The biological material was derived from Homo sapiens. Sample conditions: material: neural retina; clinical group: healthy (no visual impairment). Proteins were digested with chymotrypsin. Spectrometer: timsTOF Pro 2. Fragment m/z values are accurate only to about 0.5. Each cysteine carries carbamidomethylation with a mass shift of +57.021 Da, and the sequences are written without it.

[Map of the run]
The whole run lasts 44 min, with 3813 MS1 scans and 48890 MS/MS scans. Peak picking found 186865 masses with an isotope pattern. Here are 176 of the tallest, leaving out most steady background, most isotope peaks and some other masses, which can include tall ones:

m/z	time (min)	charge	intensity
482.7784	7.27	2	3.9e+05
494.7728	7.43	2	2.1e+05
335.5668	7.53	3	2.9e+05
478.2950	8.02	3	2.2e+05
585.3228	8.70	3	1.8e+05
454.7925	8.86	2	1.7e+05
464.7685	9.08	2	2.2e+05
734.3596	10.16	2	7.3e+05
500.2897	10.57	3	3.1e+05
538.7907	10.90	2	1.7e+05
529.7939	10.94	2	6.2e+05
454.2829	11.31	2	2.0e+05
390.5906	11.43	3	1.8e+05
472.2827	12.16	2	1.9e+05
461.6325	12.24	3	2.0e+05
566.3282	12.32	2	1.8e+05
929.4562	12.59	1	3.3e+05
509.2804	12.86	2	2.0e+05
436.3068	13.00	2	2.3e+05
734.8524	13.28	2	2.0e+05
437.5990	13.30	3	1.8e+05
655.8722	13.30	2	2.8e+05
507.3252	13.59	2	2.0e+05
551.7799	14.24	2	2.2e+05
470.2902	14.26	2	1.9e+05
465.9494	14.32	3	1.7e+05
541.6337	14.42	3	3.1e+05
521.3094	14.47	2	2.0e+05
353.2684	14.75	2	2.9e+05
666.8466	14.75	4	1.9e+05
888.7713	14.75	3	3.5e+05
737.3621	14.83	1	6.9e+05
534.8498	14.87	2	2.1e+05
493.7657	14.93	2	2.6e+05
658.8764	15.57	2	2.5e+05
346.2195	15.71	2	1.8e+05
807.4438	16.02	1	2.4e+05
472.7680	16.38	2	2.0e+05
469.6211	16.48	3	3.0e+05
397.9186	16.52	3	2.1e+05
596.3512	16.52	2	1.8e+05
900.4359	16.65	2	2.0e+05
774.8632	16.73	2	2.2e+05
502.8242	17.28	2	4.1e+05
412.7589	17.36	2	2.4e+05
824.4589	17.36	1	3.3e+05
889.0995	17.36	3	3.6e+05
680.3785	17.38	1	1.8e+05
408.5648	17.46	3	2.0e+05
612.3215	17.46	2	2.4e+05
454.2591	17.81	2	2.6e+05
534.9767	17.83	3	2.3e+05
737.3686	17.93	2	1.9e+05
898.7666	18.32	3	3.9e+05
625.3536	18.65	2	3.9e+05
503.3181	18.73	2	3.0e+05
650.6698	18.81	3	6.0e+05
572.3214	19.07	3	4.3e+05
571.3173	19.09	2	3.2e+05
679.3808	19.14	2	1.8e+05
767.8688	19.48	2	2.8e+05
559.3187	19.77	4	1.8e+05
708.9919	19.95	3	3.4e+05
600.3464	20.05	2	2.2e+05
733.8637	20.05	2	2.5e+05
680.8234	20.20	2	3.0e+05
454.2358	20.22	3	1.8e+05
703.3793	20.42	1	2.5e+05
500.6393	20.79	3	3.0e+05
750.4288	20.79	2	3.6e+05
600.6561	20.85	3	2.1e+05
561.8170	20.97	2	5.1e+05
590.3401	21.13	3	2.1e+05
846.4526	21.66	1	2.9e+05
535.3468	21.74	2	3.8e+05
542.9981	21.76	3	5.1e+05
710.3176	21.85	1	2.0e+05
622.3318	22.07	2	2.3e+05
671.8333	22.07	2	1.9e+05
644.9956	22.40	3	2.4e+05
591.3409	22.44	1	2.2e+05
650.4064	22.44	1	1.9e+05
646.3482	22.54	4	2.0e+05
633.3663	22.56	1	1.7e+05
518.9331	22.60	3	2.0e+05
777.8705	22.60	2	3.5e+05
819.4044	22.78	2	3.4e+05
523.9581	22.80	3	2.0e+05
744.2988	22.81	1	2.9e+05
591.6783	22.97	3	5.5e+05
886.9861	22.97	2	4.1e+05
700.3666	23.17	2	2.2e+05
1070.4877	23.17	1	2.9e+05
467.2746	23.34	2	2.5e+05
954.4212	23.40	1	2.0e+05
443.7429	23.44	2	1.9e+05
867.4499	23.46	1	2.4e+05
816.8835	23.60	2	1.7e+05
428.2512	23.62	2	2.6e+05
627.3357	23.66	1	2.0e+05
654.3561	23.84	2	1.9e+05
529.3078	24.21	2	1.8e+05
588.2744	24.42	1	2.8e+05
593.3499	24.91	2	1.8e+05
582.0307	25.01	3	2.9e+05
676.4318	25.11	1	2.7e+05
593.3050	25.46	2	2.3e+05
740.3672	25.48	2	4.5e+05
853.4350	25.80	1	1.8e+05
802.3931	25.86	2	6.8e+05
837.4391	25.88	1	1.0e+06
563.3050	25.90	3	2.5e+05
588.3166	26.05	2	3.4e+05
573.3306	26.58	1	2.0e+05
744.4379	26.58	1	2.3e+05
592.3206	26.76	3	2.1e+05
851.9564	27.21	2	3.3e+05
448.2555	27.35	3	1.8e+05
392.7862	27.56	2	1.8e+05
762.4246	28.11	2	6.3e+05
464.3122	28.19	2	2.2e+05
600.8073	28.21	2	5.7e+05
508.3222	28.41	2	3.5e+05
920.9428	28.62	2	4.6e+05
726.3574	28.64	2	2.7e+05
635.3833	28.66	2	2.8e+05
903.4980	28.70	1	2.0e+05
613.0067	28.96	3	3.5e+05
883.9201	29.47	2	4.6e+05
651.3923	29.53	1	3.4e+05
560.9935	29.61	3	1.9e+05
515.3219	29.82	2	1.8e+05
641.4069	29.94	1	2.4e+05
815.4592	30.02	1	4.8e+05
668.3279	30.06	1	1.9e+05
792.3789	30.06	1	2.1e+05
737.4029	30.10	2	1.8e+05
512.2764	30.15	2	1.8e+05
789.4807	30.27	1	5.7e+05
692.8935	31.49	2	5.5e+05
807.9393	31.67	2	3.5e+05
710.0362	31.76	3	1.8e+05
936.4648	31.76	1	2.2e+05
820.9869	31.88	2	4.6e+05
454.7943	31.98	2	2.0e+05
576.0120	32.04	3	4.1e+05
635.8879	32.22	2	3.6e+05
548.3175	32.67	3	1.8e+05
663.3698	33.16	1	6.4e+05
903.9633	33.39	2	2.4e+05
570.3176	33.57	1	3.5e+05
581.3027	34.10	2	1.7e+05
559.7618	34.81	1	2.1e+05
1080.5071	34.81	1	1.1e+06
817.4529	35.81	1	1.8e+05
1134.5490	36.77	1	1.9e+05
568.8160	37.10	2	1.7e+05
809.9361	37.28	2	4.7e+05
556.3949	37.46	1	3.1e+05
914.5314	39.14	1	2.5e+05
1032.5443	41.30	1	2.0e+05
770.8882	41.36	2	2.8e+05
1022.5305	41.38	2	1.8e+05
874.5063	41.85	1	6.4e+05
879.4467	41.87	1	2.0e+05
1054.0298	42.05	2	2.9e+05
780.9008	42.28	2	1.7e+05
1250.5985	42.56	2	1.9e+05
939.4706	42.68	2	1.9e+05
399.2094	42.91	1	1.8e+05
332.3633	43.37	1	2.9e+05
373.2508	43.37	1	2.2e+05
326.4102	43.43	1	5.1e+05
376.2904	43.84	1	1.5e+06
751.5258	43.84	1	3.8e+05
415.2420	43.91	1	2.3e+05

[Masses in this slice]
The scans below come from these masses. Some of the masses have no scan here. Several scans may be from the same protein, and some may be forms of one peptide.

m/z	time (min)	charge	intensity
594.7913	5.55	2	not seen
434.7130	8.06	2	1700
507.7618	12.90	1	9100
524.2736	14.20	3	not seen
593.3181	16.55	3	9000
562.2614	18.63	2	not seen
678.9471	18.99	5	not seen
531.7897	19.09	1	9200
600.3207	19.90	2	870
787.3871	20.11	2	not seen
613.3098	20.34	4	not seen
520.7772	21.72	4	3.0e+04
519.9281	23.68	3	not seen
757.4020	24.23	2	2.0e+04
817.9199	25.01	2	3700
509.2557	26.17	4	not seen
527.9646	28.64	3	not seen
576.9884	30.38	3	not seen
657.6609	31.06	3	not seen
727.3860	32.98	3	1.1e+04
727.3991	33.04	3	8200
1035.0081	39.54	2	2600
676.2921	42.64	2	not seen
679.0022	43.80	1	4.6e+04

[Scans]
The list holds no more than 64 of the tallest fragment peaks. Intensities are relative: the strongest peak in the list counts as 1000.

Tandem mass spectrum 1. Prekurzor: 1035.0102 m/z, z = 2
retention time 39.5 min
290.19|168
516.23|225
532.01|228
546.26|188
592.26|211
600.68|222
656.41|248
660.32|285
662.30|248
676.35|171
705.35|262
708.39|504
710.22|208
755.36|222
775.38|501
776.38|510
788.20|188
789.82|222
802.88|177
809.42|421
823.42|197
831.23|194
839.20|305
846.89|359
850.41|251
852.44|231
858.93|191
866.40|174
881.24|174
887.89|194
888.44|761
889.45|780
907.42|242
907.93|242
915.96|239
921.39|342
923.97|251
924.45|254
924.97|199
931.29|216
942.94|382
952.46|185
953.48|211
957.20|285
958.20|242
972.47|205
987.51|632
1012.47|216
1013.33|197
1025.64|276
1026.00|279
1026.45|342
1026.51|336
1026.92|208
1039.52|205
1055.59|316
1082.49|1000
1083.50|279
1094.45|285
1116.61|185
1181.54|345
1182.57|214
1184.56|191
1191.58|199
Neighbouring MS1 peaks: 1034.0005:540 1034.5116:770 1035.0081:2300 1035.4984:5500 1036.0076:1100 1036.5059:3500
Matched peaks:
708.39: y6
809.42: y7
924.45: y8
1082.49: y10
1181.54: y11
942.94: y18++
775.38: b8
888.44: b9
987.51: b10
676.35: a7
907.42: y8-NH3 or y17++
1026.00: precursor-H2O++
1083.50: y10 M+1
1182.57: y11 M+1
Sequence: AIAGEDFAIVASDTRLSEGF
Reliability: 99%
From: Proteasome subunit beta type-1 (PSMB1, P20618)

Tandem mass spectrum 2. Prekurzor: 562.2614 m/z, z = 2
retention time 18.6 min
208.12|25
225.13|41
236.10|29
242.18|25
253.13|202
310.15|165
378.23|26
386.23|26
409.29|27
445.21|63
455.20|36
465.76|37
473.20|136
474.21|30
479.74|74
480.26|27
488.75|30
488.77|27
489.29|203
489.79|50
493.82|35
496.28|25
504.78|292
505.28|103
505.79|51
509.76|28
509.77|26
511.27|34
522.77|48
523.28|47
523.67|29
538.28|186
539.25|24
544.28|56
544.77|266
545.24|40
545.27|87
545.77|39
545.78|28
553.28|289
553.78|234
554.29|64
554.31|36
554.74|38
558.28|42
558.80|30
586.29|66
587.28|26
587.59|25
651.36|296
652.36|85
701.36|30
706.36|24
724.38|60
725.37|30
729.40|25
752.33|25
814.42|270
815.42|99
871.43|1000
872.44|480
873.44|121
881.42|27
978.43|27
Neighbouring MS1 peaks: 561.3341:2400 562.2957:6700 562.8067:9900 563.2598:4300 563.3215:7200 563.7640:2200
Matched peaks:
538.28: y4
651.36: y5
814.42: y6
871.43: y7
504.78: y8++
253.13: b2
310.15: b3
473.20: b4
586.29: b5
455.20: b4-H2O
225.13: a2
445.21: a4
558.28: a5
553.28: precursor-H2O++
474.21: b4 M+1
539.25: y4 M+1
587.28: b5 M+1
652.36: y5 M+1
815.42: y6 M+1
872.44: y7 M+1
Sequence: DHGYISREF
Reliability: 99%
From: Alpha-crystallin A chain (CRYAA, P02489)

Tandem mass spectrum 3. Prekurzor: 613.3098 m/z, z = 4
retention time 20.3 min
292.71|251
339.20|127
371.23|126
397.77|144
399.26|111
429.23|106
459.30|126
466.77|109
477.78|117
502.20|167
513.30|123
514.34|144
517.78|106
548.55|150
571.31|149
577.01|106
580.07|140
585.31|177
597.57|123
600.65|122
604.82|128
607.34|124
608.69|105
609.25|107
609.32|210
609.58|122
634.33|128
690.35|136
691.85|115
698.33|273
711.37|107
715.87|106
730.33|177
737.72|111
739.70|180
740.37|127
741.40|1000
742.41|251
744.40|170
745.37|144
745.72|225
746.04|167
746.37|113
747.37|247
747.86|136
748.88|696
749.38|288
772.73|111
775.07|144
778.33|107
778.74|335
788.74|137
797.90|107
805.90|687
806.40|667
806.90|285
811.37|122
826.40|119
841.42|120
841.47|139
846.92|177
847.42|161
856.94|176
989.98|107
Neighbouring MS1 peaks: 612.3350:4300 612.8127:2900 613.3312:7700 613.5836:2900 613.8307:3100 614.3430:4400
Matched peaks:
711.37: y6
748.88: y13++
513.30: b5
741.40: b7
371.23: b7++
477.78: b9++
778.74: b21+++
805.90: y14++ or b15++
742.41: b7 M+1
Sequence: AGDRLVEVNGENVEKETHQQVV
Reliability: 90%
From: Na(+)/H(+) exchange regulatory cofactor NHE-RF1 (NHERF1, O14745)

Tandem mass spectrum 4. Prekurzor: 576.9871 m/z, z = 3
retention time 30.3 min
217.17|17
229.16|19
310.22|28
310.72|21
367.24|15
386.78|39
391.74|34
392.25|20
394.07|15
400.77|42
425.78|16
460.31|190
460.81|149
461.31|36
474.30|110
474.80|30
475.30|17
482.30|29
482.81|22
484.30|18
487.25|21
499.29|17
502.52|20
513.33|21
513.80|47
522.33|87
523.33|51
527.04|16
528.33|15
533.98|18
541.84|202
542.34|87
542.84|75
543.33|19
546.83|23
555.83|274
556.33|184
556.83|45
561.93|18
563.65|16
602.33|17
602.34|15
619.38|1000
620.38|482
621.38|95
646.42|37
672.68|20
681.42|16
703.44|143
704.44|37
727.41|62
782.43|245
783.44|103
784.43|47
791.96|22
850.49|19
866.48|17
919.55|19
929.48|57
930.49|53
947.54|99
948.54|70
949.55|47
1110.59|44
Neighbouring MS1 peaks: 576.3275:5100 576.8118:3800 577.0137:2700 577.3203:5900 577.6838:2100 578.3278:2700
Matched peaks:
522.33: y4
619.38: y5
310.22: y5++
929.48: y7
513.80: y8++
542.34: y9++
727.41: y12++
646.42: b5
703.44: b6
400.77: b7++
947.54: b8
474.30: b8++
1110.59: b9
555.83: b9++
546.83: b9-H2O++
620.38: y5 M+1
704.44: b6 M+1
948.54: b8 M+1
Sequence: FKRTLGPFYPSRLF
Reliability: 99%
From: Alpha-crystallin A chain (CRYAA, P02489)

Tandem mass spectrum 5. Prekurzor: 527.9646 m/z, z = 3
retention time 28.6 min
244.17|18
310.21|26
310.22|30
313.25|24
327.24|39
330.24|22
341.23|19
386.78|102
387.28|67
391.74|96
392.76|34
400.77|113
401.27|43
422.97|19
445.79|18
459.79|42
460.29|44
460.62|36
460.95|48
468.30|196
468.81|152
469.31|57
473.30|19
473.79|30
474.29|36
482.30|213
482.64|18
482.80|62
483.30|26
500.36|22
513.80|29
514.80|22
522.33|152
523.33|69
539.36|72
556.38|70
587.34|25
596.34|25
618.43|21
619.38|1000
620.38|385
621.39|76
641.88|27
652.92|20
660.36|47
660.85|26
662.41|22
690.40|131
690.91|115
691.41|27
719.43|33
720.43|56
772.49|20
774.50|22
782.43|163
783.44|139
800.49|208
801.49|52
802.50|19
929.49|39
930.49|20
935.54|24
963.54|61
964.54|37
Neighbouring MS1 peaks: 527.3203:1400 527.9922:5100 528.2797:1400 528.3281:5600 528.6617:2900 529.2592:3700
Relative to scan 4, this peptide measures about 147.07 Da lighter. Shared peaks include scan 4's y4, y5, y7 and y8++. Shifted by that mass, divided by the ion's charge: scan 4's b6 to 556.38 (b5 here), b7++ to 327.24 (b6++ here), b8 to 800.49 (b7 here), b8++ to 400.77 (b7++ here), b9 to 963.54 (b8 here).
Matched peaks:
522.33: y4
619.38: y5
782.43: y6
929.49: y7
513.80: y8++
556.38: b5
327.24: b6++
800.49: b7
400.77: b7++
963.54: b8
539.36: b5-NH3
391.74: y6++ or b7-H2O++
482.30: b8++ or b4-NH3
523.33: y4 M+1
620.38: y5 M+1
801.49: b7 M+1
930.49: y7 M+1
964.54: b8 M+1
Sequence: KRTLGPFYPSRLF
Reliability: 90%
From: Alpha-crystallin A chain (CRYAA, P02489)

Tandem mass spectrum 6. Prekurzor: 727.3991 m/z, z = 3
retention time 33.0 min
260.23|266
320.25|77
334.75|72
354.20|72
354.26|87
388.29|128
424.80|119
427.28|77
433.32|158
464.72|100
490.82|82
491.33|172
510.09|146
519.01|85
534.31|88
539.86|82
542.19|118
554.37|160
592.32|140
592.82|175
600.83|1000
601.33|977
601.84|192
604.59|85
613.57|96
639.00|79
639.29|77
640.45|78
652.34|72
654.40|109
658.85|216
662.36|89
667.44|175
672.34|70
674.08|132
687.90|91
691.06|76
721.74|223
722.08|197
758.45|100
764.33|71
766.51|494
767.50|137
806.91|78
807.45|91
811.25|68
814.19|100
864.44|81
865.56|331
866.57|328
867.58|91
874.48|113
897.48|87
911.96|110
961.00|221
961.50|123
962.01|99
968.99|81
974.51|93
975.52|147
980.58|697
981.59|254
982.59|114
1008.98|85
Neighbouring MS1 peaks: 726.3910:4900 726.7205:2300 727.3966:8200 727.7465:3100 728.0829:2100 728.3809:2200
Matched peaks:
260.23: y2
388.29: y3
758.45: y6
974.51: y8
600.83: y10++
814.19: y14++
554.37: b5
667.44: b6
766.51: b7
865.56: b8
433.32: b8++
980.58: b9
490.82: b9++
654.40: b12++
897.48: b16++
961.00: b17++
721.74: precursor-H2O+++
767.50: b7 M+1
981.59: b9 M+1
Sequence: NAVRLLVVDPETDEQLQKL
Reliability: 99%
From: Na(+)/H(+) exchange regulatory cofactor NHE-RF1 (NHERF1, O14745)

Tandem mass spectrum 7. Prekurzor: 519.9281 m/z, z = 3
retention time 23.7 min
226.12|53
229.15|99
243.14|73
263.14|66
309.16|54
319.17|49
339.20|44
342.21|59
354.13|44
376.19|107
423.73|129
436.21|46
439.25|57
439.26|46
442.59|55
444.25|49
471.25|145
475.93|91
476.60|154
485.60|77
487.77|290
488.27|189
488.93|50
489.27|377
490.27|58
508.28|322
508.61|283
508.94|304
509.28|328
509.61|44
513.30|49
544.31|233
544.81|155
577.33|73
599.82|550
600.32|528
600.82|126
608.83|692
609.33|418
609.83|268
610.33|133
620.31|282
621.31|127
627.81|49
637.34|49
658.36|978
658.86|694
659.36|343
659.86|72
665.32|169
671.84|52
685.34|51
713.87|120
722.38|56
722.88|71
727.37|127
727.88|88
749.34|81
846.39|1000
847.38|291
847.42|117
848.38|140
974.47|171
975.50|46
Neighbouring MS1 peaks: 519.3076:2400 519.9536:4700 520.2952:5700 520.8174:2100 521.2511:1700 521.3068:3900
Matched peaks:
319.17: y2
376.19: y3
489.27: y4
620.31: y5
749.34: y6
846.39: y7
423.73: y7++
974.47: y8
487.77: y8++
544.31: y9++
608.83: y10++
658.36: y11++
722.38: y12++
243.14: b2
342.21: b3
471.25: b4
226.12: b2-NH3
490.27: y4 M+1
621.31: y5 M+1
847.38: y7 M+1
975.50: y8 M+1
Sequence: NQVEIKPEMIGHY
Reliability: 99%
From: Small ribosomal subunit protein uS19 (RPS15, P62841)

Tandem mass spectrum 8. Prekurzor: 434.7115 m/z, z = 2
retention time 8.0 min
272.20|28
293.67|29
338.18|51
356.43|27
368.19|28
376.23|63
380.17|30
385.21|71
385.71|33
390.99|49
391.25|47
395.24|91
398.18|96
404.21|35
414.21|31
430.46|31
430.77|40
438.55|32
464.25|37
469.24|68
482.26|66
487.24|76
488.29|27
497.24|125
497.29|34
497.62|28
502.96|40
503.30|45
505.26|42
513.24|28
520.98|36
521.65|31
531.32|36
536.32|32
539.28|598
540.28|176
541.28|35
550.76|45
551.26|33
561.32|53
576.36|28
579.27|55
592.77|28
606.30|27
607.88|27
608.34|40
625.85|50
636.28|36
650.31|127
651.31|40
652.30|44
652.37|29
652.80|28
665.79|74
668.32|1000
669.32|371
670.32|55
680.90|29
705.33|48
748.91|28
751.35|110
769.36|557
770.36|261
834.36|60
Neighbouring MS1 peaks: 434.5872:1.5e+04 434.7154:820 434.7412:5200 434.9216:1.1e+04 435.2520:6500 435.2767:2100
Matched peaks:
338.18: y2
395.24: y3
482.26: y4
539.28: y5
668.32: y6
769.36: y7
531.32: b6
464.25: y4-H2O
650.31: y6-H2O
751.35: y7-H2O
513.24: b6-H2O
540.28: y5 M+1
669.32: y6 M+1
770.36: y7 M+1
Sequence: VTEGSGRY
Reliability: 99%
From: Dihydropyrimidinase-related protein 2 (DPYSL2, Q16555)

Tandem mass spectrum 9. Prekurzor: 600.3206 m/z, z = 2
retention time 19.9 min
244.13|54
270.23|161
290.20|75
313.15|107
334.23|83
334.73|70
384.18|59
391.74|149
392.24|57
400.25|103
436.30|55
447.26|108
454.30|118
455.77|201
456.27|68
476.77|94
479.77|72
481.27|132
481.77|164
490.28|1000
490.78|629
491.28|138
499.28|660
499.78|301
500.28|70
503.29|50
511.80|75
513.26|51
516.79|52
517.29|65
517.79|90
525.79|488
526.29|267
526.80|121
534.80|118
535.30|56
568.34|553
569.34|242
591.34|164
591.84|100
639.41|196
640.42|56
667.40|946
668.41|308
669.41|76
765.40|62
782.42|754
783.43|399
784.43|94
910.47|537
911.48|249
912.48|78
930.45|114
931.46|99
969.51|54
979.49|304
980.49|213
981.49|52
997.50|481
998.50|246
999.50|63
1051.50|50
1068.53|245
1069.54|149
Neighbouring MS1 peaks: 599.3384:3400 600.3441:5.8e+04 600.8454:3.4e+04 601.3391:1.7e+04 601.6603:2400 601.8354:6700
Matched peaks:
290.20: y3
930.45: y9
270.23: b2
454.30: b4
568.34: b5
667.40: b6
334.23: b6++
782.42: b7
391.74: b7++
910.47: b8
455.77: b8++
997.50: b9
499.28: b9++
1068.53: b10
534.80: b10++
400.25: y4-H2O
436.30: b4-H2O
765.40: b7-NH3
979.49: b9-H2O
1051.50: b10-NH3
639.41: a6
969.51: a9
591.34: precursor-H2O++
569.34: b5 M+1
668.41: b6 M+1
783.43: b7 M+1
911.48: b8 M+1
998.50: b9 M+1
1069.54: b10 M+1
Sequence: RLPSNVDQSAL
Reliability: 99%
From: Alpha-crystallin A chain (CRYAA, P02489)

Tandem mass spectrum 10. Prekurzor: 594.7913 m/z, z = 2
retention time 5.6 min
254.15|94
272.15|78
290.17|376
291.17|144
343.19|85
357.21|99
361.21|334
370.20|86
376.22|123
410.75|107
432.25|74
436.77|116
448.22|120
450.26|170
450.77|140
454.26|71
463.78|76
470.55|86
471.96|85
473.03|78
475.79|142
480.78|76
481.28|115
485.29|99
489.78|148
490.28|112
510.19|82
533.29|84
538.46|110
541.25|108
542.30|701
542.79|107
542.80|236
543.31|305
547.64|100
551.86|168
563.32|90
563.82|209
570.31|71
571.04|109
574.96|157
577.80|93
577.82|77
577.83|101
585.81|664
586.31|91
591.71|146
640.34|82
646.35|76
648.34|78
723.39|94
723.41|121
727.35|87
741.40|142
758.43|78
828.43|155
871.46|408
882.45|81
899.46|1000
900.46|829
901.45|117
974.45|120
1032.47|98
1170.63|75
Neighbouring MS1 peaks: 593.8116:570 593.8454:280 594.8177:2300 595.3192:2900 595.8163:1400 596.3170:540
Matched peaks:
290.17: y3
361.21: y4
448.22: y5
646.35: y7
1032.47: y10
640.34: b5
741.40: b6
828.43: b7
899.46: b8
450.26: b8++
542.30: b10++
272.15: y3-H2O
343.19: y4-H2O
723.41: b6-H2O
882.45: b8-NH3
585.81: precursor-H2O++
Sequence: REEKPTSAPSS
Reliability: 90%
From: Alpha-crystallin A chain (CRYAA, P02489)

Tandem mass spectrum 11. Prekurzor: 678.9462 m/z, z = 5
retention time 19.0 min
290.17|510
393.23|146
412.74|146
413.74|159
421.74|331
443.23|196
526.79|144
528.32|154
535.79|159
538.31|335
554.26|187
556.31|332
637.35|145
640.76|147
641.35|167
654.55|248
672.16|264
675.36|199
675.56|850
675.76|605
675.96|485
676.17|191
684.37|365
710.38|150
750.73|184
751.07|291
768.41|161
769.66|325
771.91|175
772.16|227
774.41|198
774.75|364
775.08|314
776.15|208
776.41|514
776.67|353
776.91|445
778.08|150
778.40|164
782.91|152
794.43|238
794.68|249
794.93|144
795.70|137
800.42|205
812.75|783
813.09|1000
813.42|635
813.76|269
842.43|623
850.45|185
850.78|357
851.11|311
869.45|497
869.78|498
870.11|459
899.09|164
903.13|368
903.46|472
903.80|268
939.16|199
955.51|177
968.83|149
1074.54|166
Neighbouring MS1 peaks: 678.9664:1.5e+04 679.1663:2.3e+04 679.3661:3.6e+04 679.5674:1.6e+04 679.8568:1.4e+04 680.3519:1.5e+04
Matched peaks:
290.17: y3
774.41: y8
903.46: y9
751.07: y21+++
774.75: y22+++
813.09: y23+++
850.78: y24+++
869.78: y25+++
903.13: y26+++
443.23: b4
556.31: b5
684.37: b6
393.23: b7++
842.43: b8
421.74: b8++
955.51: b9
535.79: b10++
538.31: b5-H2O
768.41: b7-NH3
528.32: a5
675.56: precursor-H2O^5
Sequence: CGPKIQTGLDATHAERAIPVSREEKPTSAPSS
Reliability: 90%
From: Alpha-crystallin A chain (CRYAA, P02489)

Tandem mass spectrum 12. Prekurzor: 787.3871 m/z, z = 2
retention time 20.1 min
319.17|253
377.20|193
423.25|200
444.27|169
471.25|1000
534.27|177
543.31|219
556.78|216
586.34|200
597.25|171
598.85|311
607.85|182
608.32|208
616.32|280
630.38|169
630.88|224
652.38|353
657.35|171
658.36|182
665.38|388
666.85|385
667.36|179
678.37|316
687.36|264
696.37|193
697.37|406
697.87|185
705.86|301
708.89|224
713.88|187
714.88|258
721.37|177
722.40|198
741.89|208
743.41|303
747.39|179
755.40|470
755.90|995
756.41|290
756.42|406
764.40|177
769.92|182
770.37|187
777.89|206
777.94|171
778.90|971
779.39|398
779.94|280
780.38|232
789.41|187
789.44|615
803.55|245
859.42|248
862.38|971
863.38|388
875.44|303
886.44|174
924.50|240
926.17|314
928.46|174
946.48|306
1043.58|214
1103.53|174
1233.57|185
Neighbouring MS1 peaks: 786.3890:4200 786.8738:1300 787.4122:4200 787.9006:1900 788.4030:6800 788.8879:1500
Against scan 7, the neutral mass is about 16.00 Da heavier. The peaks in common include scan 7's b4 and y2. Moved by the same mass: that scan's y7 to 862.38.
Matched peaks:
319.17: y2
862.38: y7
1103.53: y9
471.25: b4
747.39: y6-H2O
863.38: y7 M+1
Sequence: NQVEIKPEM(ox)IGHY
Reliability: 90%
From: Small ribosomal subunit protein uS19 (RPS15, P62841)

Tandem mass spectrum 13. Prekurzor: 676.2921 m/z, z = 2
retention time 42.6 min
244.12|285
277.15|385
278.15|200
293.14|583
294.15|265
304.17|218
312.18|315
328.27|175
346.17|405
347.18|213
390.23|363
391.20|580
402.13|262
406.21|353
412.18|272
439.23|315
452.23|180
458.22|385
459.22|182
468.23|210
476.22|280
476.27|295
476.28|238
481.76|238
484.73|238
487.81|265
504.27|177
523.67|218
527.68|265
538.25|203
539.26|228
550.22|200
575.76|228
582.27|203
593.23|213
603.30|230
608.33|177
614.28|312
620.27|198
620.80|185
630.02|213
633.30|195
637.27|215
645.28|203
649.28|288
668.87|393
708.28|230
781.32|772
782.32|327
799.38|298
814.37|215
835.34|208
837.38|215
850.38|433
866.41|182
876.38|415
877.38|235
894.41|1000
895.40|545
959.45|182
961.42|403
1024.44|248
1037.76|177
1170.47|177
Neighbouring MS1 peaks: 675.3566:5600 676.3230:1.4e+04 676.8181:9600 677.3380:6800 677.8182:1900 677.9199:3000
Matched peaks:
458.22: y3
814.37: y7
961.42: y8
244.12: b2
391.20: b3
538.25: b4
781.32: b7
894.41: b8
1170.47: b10
293.14: y2-H2O
876.38: b8-H2O
1024.44: b9-NH3
866.41: a8
782.32: b7 M+1
895.40: b8 M+1
Sequence: DQFFGEGLFEY
Reliability: 99%
From: Alpha-crystallin A chain (CRYAA, P02489)

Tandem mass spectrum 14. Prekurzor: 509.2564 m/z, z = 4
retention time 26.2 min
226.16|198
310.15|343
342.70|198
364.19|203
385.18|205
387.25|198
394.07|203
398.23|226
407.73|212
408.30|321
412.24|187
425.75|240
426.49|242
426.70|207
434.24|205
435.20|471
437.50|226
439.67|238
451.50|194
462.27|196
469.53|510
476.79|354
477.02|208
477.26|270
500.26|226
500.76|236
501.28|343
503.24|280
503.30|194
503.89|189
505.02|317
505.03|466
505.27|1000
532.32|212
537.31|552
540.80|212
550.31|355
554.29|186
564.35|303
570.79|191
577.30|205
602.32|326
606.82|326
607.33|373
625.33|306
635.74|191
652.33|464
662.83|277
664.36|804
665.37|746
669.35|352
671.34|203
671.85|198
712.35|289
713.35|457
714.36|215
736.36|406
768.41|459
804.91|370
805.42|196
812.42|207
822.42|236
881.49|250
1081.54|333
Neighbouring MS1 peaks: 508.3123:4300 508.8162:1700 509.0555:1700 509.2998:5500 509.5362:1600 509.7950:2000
Matched peaks:
669.35: y6
768.41: y7
881.49: y8
476.79: y9++
1081.54: y10
606.82: y11++
671.34: y12++
564.35: b5
822.42: b7
577.30: b10++
804.91: b14++
537.31: b14+++
408.30: y4-H2O or a4
505.03: precursor-H2O++++
Sequence: HKGIQEEMEALVKDHGVN
Reliability: 99%
From: Dihydropyrimidinase-related protein 2 (DPYSL2, Q16555)

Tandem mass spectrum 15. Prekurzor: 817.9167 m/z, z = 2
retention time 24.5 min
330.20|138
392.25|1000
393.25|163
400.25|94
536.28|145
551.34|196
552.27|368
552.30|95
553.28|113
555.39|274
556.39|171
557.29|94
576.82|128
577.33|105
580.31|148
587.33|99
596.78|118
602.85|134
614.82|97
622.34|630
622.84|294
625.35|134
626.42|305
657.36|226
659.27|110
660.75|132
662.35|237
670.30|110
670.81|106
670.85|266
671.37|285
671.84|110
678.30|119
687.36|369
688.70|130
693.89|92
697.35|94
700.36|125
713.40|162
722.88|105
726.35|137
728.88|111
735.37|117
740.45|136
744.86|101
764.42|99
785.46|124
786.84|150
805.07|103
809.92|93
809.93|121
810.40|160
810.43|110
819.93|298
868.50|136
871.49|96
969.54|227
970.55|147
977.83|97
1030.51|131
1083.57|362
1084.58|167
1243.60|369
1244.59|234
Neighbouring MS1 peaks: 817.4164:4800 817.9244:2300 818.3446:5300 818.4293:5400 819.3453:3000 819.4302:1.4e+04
Matched peaks:
392.25: y3
552.27: y4
555.39: b5
626.42: b6
740.45: b7
868.50: b8
969.54: b9
1083.57: b10
1243.60: b11
622.34: b11++
393.25: y3 M+1
970.55: b9 M+1
1084.58: b10 M+1
1244.59: b11 M+1
Sequence: RAITIANQTNCPLY
Reliability: 99%
From: Dihydropyrimidinase-related protein 2 (DPYSL2, Q16555)

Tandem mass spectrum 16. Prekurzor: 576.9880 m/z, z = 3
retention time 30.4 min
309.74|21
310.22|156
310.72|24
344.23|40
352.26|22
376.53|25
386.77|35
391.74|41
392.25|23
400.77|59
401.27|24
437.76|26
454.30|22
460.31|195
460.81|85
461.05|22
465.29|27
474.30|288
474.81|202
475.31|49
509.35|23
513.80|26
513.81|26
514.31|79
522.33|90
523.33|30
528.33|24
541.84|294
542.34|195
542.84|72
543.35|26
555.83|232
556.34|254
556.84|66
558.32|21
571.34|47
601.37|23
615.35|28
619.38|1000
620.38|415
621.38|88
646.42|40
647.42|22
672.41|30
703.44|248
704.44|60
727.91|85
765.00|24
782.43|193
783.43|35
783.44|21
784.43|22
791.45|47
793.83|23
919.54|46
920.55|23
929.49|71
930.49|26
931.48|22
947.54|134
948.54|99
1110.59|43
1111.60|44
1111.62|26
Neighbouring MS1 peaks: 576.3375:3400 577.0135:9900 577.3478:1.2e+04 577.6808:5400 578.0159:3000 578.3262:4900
Same precursor as scan 4 and at about the same time. The peaks in common include scan 4's b9, b9++, y4, y5, y5++, y7, y8++ and y9++.
Matched peaks:
522.33: y4
619.38: y5
310.22: y5++
929.49: y7
513.80: y8++
542.34: y9++
791.45: y13++
646.42: b5
703.44: b6
352.26: b6++
400.77: b7++
947.54: b8
474.30: b8++
1110.59: b9
555.83: b9++
601.37: y5-H2O
523.33: y4 M+1
620.38: y5 M+1
647.42: b5 M+1
704.44: b6 M+1
948.54: b8 M+1
Sequence: FKRTLGPFYPSRLF
Reliability: 99%
From: Alpha-crystallin A chain (CRYAA, P02489)

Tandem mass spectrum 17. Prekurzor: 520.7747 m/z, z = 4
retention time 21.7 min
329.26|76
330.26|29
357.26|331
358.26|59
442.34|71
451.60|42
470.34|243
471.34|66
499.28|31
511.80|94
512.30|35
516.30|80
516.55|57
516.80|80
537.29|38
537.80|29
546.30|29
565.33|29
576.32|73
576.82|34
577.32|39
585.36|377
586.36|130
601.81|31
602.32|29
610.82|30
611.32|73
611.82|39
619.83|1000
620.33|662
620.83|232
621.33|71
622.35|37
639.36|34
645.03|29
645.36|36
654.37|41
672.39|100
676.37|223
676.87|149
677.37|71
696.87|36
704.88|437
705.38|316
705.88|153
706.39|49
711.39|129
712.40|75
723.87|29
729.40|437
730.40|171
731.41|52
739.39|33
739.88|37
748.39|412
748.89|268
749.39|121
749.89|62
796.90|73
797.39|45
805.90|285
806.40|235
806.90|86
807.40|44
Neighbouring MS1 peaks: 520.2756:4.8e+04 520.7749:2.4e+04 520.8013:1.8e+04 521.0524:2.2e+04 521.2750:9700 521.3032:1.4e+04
Matched peaks:
565.33: y4
511.80: y8++
576.32: y9++
619.83: y10++
676.37: y11++
704.88: y12++
748.39: y13++
805.90: y14++
357.26: b3
470.34: b4
585.36: b5
672.39: b6
729.40: b7
654.37: b6-H2O
711.39: b7-H2O
329.26: a3
358.26: b3 M+1
471.34: b4 M+1
586.36: b5 M+1
730.40: b7 M+1
Sequence: RTVLDSGISEVRSDRDKF
Reliability: 99%
From: Alpha-crystallin A chain (CRYAA, P02489)

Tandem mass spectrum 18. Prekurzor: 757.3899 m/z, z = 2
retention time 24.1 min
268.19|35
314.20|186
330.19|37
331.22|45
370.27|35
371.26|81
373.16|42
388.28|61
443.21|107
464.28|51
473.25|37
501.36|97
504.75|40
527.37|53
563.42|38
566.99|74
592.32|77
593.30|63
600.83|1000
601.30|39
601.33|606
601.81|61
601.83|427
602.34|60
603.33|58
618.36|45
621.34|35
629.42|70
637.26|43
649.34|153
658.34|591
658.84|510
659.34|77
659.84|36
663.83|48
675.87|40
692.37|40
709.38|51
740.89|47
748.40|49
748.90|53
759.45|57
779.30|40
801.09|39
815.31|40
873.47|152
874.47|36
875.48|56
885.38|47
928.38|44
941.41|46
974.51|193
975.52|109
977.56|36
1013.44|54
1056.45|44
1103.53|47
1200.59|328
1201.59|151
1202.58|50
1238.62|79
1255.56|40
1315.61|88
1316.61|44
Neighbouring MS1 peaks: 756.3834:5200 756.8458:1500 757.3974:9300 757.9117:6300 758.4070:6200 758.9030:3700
Against scan 6, this peptide measures about 666.41 Da lighter. The peaks in common include that scan's y3, y8 and y10++. Shifted by that mass: scan 6's b9 to 314.20 (b3 here).
Matched peaks:
388.28: y3
501.36: y4
629.42: y5
873.47: y7
974.51: y8
1103.53: y9
1200.59: y10
600.83: y10++
1315.61: y11
658.34: y11++
314.20: b3
885.38: b8
1013.44: b9
370.27: y3-H2O
371.26: y3-NH3
649.34: y11-H2O++
748.40: precursor-H2O++
874.47: y7 M+1
975.52: y8 M+1
1201.59: y10 M+1
1316.61: y11 M+1
Sequence: VVDPETDEQLQKL
Reliability: 99%
From: Na(+)/H(+) exchange regulatory cofactor NHE-RF1 (NHERF1, O14745)

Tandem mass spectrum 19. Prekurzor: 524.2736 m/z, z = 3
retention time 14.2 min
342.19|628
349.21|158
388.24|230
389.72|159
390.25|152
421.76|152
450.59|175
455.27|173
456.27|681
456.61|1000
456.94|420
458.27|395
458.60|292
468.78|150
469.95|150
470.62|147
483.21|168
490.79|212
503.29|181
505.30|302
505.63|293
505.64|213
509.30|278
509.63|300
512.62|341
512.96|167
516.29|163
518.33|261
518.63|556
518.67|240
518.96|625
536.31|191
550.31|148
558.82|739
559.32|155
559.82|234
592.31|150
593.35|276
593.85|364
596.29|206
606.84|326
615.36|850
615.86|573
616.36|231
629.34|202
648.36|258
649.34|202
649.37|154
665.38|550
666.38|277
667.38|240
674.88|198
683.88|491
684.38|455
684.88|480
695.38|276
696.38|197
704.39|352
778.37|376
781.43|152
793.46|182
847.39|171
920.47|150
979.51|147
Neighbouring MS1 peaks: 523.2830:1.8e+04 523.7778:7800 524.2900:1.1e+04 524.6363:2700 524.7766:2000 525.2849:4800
Matched peaks:
665.38: y6
793.46: y7
979.51: y9
558.82: y10++
615.36: y11++
683.88: y12++
456.61: y12+++
505.30: y13+++
342.19: b3
455.27: b4
592.31: b5
778.37: b7
389.72: b7++
695.38: b13++
349.21: y3-H2O
648.36: y6-NH3
518.63: precursor-H2O+++
666.38: y6 M+1
Sequence: GFHLHGEKGKLGQY
Reliability: 99%
From: Na(+)/H(+) exchange regulatory cofactor NHE-RF1 (NHERF1, O14745)

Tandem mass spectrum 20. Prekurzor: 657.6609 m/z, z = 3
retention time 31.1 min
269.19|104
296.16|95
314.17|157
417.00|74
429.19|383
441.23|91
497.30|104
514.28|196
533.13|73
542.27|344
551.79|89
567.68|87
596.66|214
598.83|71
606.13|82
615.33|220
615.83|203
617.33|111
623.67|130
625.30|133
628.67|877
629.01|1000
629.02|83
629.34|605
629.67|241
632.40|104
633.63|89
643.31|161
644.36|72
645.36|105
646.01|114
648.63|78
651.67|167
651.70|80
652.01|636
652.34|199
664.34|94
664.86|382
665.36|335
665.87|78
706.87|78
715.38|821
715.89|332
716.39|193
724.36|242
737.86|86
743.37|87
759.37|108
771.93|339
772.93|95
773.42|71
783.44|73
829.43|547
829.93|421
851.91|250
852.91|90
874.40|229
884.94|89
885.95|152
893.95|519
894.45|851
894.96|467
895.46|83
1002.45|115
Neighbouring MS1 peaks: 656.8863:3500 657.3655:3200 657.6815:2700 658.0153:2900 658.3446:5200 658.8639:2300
Matched peaks:
269.19: y2
497.30: y4
759.37: y6
874.40: y7
1002.45: y8
715.38: y12++
771.93: y13++
829.43: y14++
893.95: y15++
596.66: y15+++
629.01: y16+++
314.17: b3
429.19: b4
542.27: b5
643.31: b6
664.34: b12++
737.86: b13++
851.91: b15++
296.16: b3-H2O
625.30: b6-H2O
724.36: b7-H2O
615.33: y10++ or a6
652.01: precursor-H2O+++
Sequence: SPEDLTVKVQDDFVEIH
Reliability: 99%
From: Alpha-crystallin A chain (CRYAA, P02489)

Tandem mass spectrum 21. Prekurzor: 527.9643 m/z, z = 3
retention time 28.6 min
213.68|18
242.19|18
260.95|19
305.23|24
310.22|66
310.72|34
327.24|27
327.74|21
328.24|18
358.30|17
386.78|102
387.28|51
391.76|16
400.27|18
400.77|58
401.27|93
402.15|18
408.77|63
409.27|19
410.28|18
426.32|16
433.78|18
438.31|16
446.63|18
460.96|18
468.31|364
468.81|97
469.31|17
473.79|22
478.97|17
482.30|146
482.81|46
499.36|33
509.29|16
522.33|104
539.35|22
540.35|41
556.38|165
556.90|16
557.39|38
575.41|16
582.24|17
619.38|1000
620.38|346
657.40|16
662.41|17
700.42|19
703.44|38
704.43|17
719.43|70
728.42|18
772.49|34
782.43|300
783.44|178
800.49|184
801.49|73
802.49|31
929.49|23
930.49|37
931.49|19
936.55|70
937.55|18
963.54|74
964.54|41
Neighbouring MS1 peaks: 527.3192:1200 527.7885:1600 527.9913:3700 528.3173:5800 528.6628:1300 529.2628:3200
Same precursor as scan 5 and at about the same time. The peaks in common include that scan's b6++, b7, b7++, b8, y4, y5, y6 and y7.
Matched peaks:
522.33: y4
619.38: y5
310.22: y5++
782.43: y6
929.49: y7
499.36: b4
556.38: b5
327.24: b6++
800.49: b7
400.77: b7++
963.54: b8
539.35: b5-NH3
482.30: b8++ or b4-NH3
620.38: y5 M+1
783.44: y6 M+1
801.49: b7 M+1
964.54: b8 M+1
Sequence: KRTLGPFYPSRLF
Reliability: 99%
From: Alpha-crystallin A chain (CRYAA, P02489)

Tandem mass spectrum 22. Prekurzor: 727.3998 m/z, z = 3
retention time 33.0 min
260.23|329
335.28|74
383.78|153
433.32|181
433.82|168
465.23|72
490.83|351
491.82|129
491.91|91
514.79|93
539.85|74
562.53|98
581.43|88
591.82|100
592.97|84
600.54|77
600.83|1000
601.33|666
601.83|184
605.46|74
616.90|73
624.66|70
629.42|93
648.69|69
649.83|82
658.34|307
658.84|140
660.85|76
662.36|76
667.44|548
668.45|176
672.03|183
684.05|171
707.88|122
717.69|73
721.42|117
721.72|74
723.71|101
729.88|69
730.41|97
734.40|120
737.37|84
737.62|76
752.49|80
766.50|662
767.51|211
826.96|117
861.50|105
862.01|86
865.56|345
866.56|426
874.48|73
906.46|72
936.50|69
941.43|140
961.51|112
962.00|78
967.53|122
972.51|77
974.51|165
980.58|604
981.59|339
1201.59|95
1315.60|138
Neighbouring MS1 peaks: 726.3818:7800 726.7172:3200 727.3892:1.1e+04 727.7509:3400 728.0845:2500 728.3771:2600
Same precursor as scan 6 and at about the same time. The peaks in common include that scan's b7, b8, b8++, b9, b9++, y2, y8 and y10++.
Matched peaks:
260.23: y2
629.42: y5
974.51: y8
600.83: y10++
1315.60: y11
658.34: y11++
707.88: y12++
667.44: b6
766.50: b7
383.78: b7++
865.56: b8
433.32: b8++
980.58: b9
490.83: b9++
591.82: y10-H2O++
861.50: y15-H2O++
721.42: precursor-H2O+++
668.45: b6 M+1
767.51: b7 M+1
981.59: b9 M+1
Sequence: NAVRLLVVDPETDEQLQKL
Reliability: 90%
From: Na(+)/H(+) exchange regulatory cofactor NHE-RF1 (NHERF1, O14745)

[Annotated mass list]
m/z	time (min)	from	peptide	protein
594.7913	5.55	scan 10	REEKPTSAPSS	CRYAA
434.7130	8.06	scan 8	VTEGSGRY	DPYSL2
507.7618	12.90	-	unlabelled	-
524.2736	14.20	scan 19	GFHLHGEKGKLGQY	NHERF1
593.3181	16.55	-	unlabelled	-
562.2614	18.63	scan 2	DHGYISREF	CRYAA
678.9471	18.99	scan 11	CGPKIQTGLDATHAERAIPVSREEKPTSAPSS	CRYAA
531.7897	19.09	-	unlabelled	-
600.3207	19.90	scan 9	RLPSNVDQSAL	CRYAA
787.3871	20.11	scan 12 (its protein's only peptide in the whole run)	NQVEIKPEM(ox)IGHY	RPS15 (rests on one peptide)
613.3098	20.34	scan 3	AGDRLVEVNGENVEKETHQQVV	NHERF1
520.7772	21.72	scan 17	RTVLDSGISEVRSDRDKF	CRYAA
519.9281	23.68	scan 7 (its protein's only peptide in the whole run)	NQVEIKPEMIGHY	RPS15 (rests on one peptide)
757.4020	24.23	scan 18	VVDPETDEQLQKL	NHERF1
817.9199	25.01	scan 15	RAITIANQTNCPLY	DPYSL2
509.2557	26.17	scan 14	HKGIQEEMEALVKDHGVN	DPYSL2
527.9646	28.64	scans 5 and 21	KRTLGPFYPSRLF	CRYAA
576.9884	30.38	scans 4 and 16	FKRTLGPFYPSRLF	CRYAA
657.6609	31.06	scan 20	SPEDLTVKVQDDFVEIH	CRYAA
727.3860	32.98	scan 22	NAVRLLVVDPETDEQLQKL	NHERF1
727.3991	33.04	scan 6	NAVRLLVVDPETDEQLQKL	NHERF1
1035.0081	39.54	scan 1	AIAGEDFAIVASDTRLSEGF	PSMB1
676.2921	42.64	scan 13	DQFFGEGLFEY	CRYAA
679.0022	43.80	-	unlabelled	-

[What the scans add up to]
- Scans 2, 4, 5, 9, 10, 11, 13, 16, 17, 20 and 21: 9 peptides of Alpha-crystallin A chain (CRYAA, P02489). These scans cover residues 10-34, 54-71, 81-97, 106-114, 119-129 and 142-173 of its 173 residues.
- Scans 3, 6, 18, 19 and 22: 4 peptides of Na(+)/H(+) exchange regulatory cofactor NHE-RF1 (NHERF1, O14745). These scans cover residues 25-38, 55-76 and 84-102 of its 358 residues.
- Scans 8, 14 and 15: 3 peptides of Dihydropyrimidinase-related protein 2 (DPYSL2, Q16555). These scans cover residues 145-162, 238-251 and 461-468 of its 572 residues.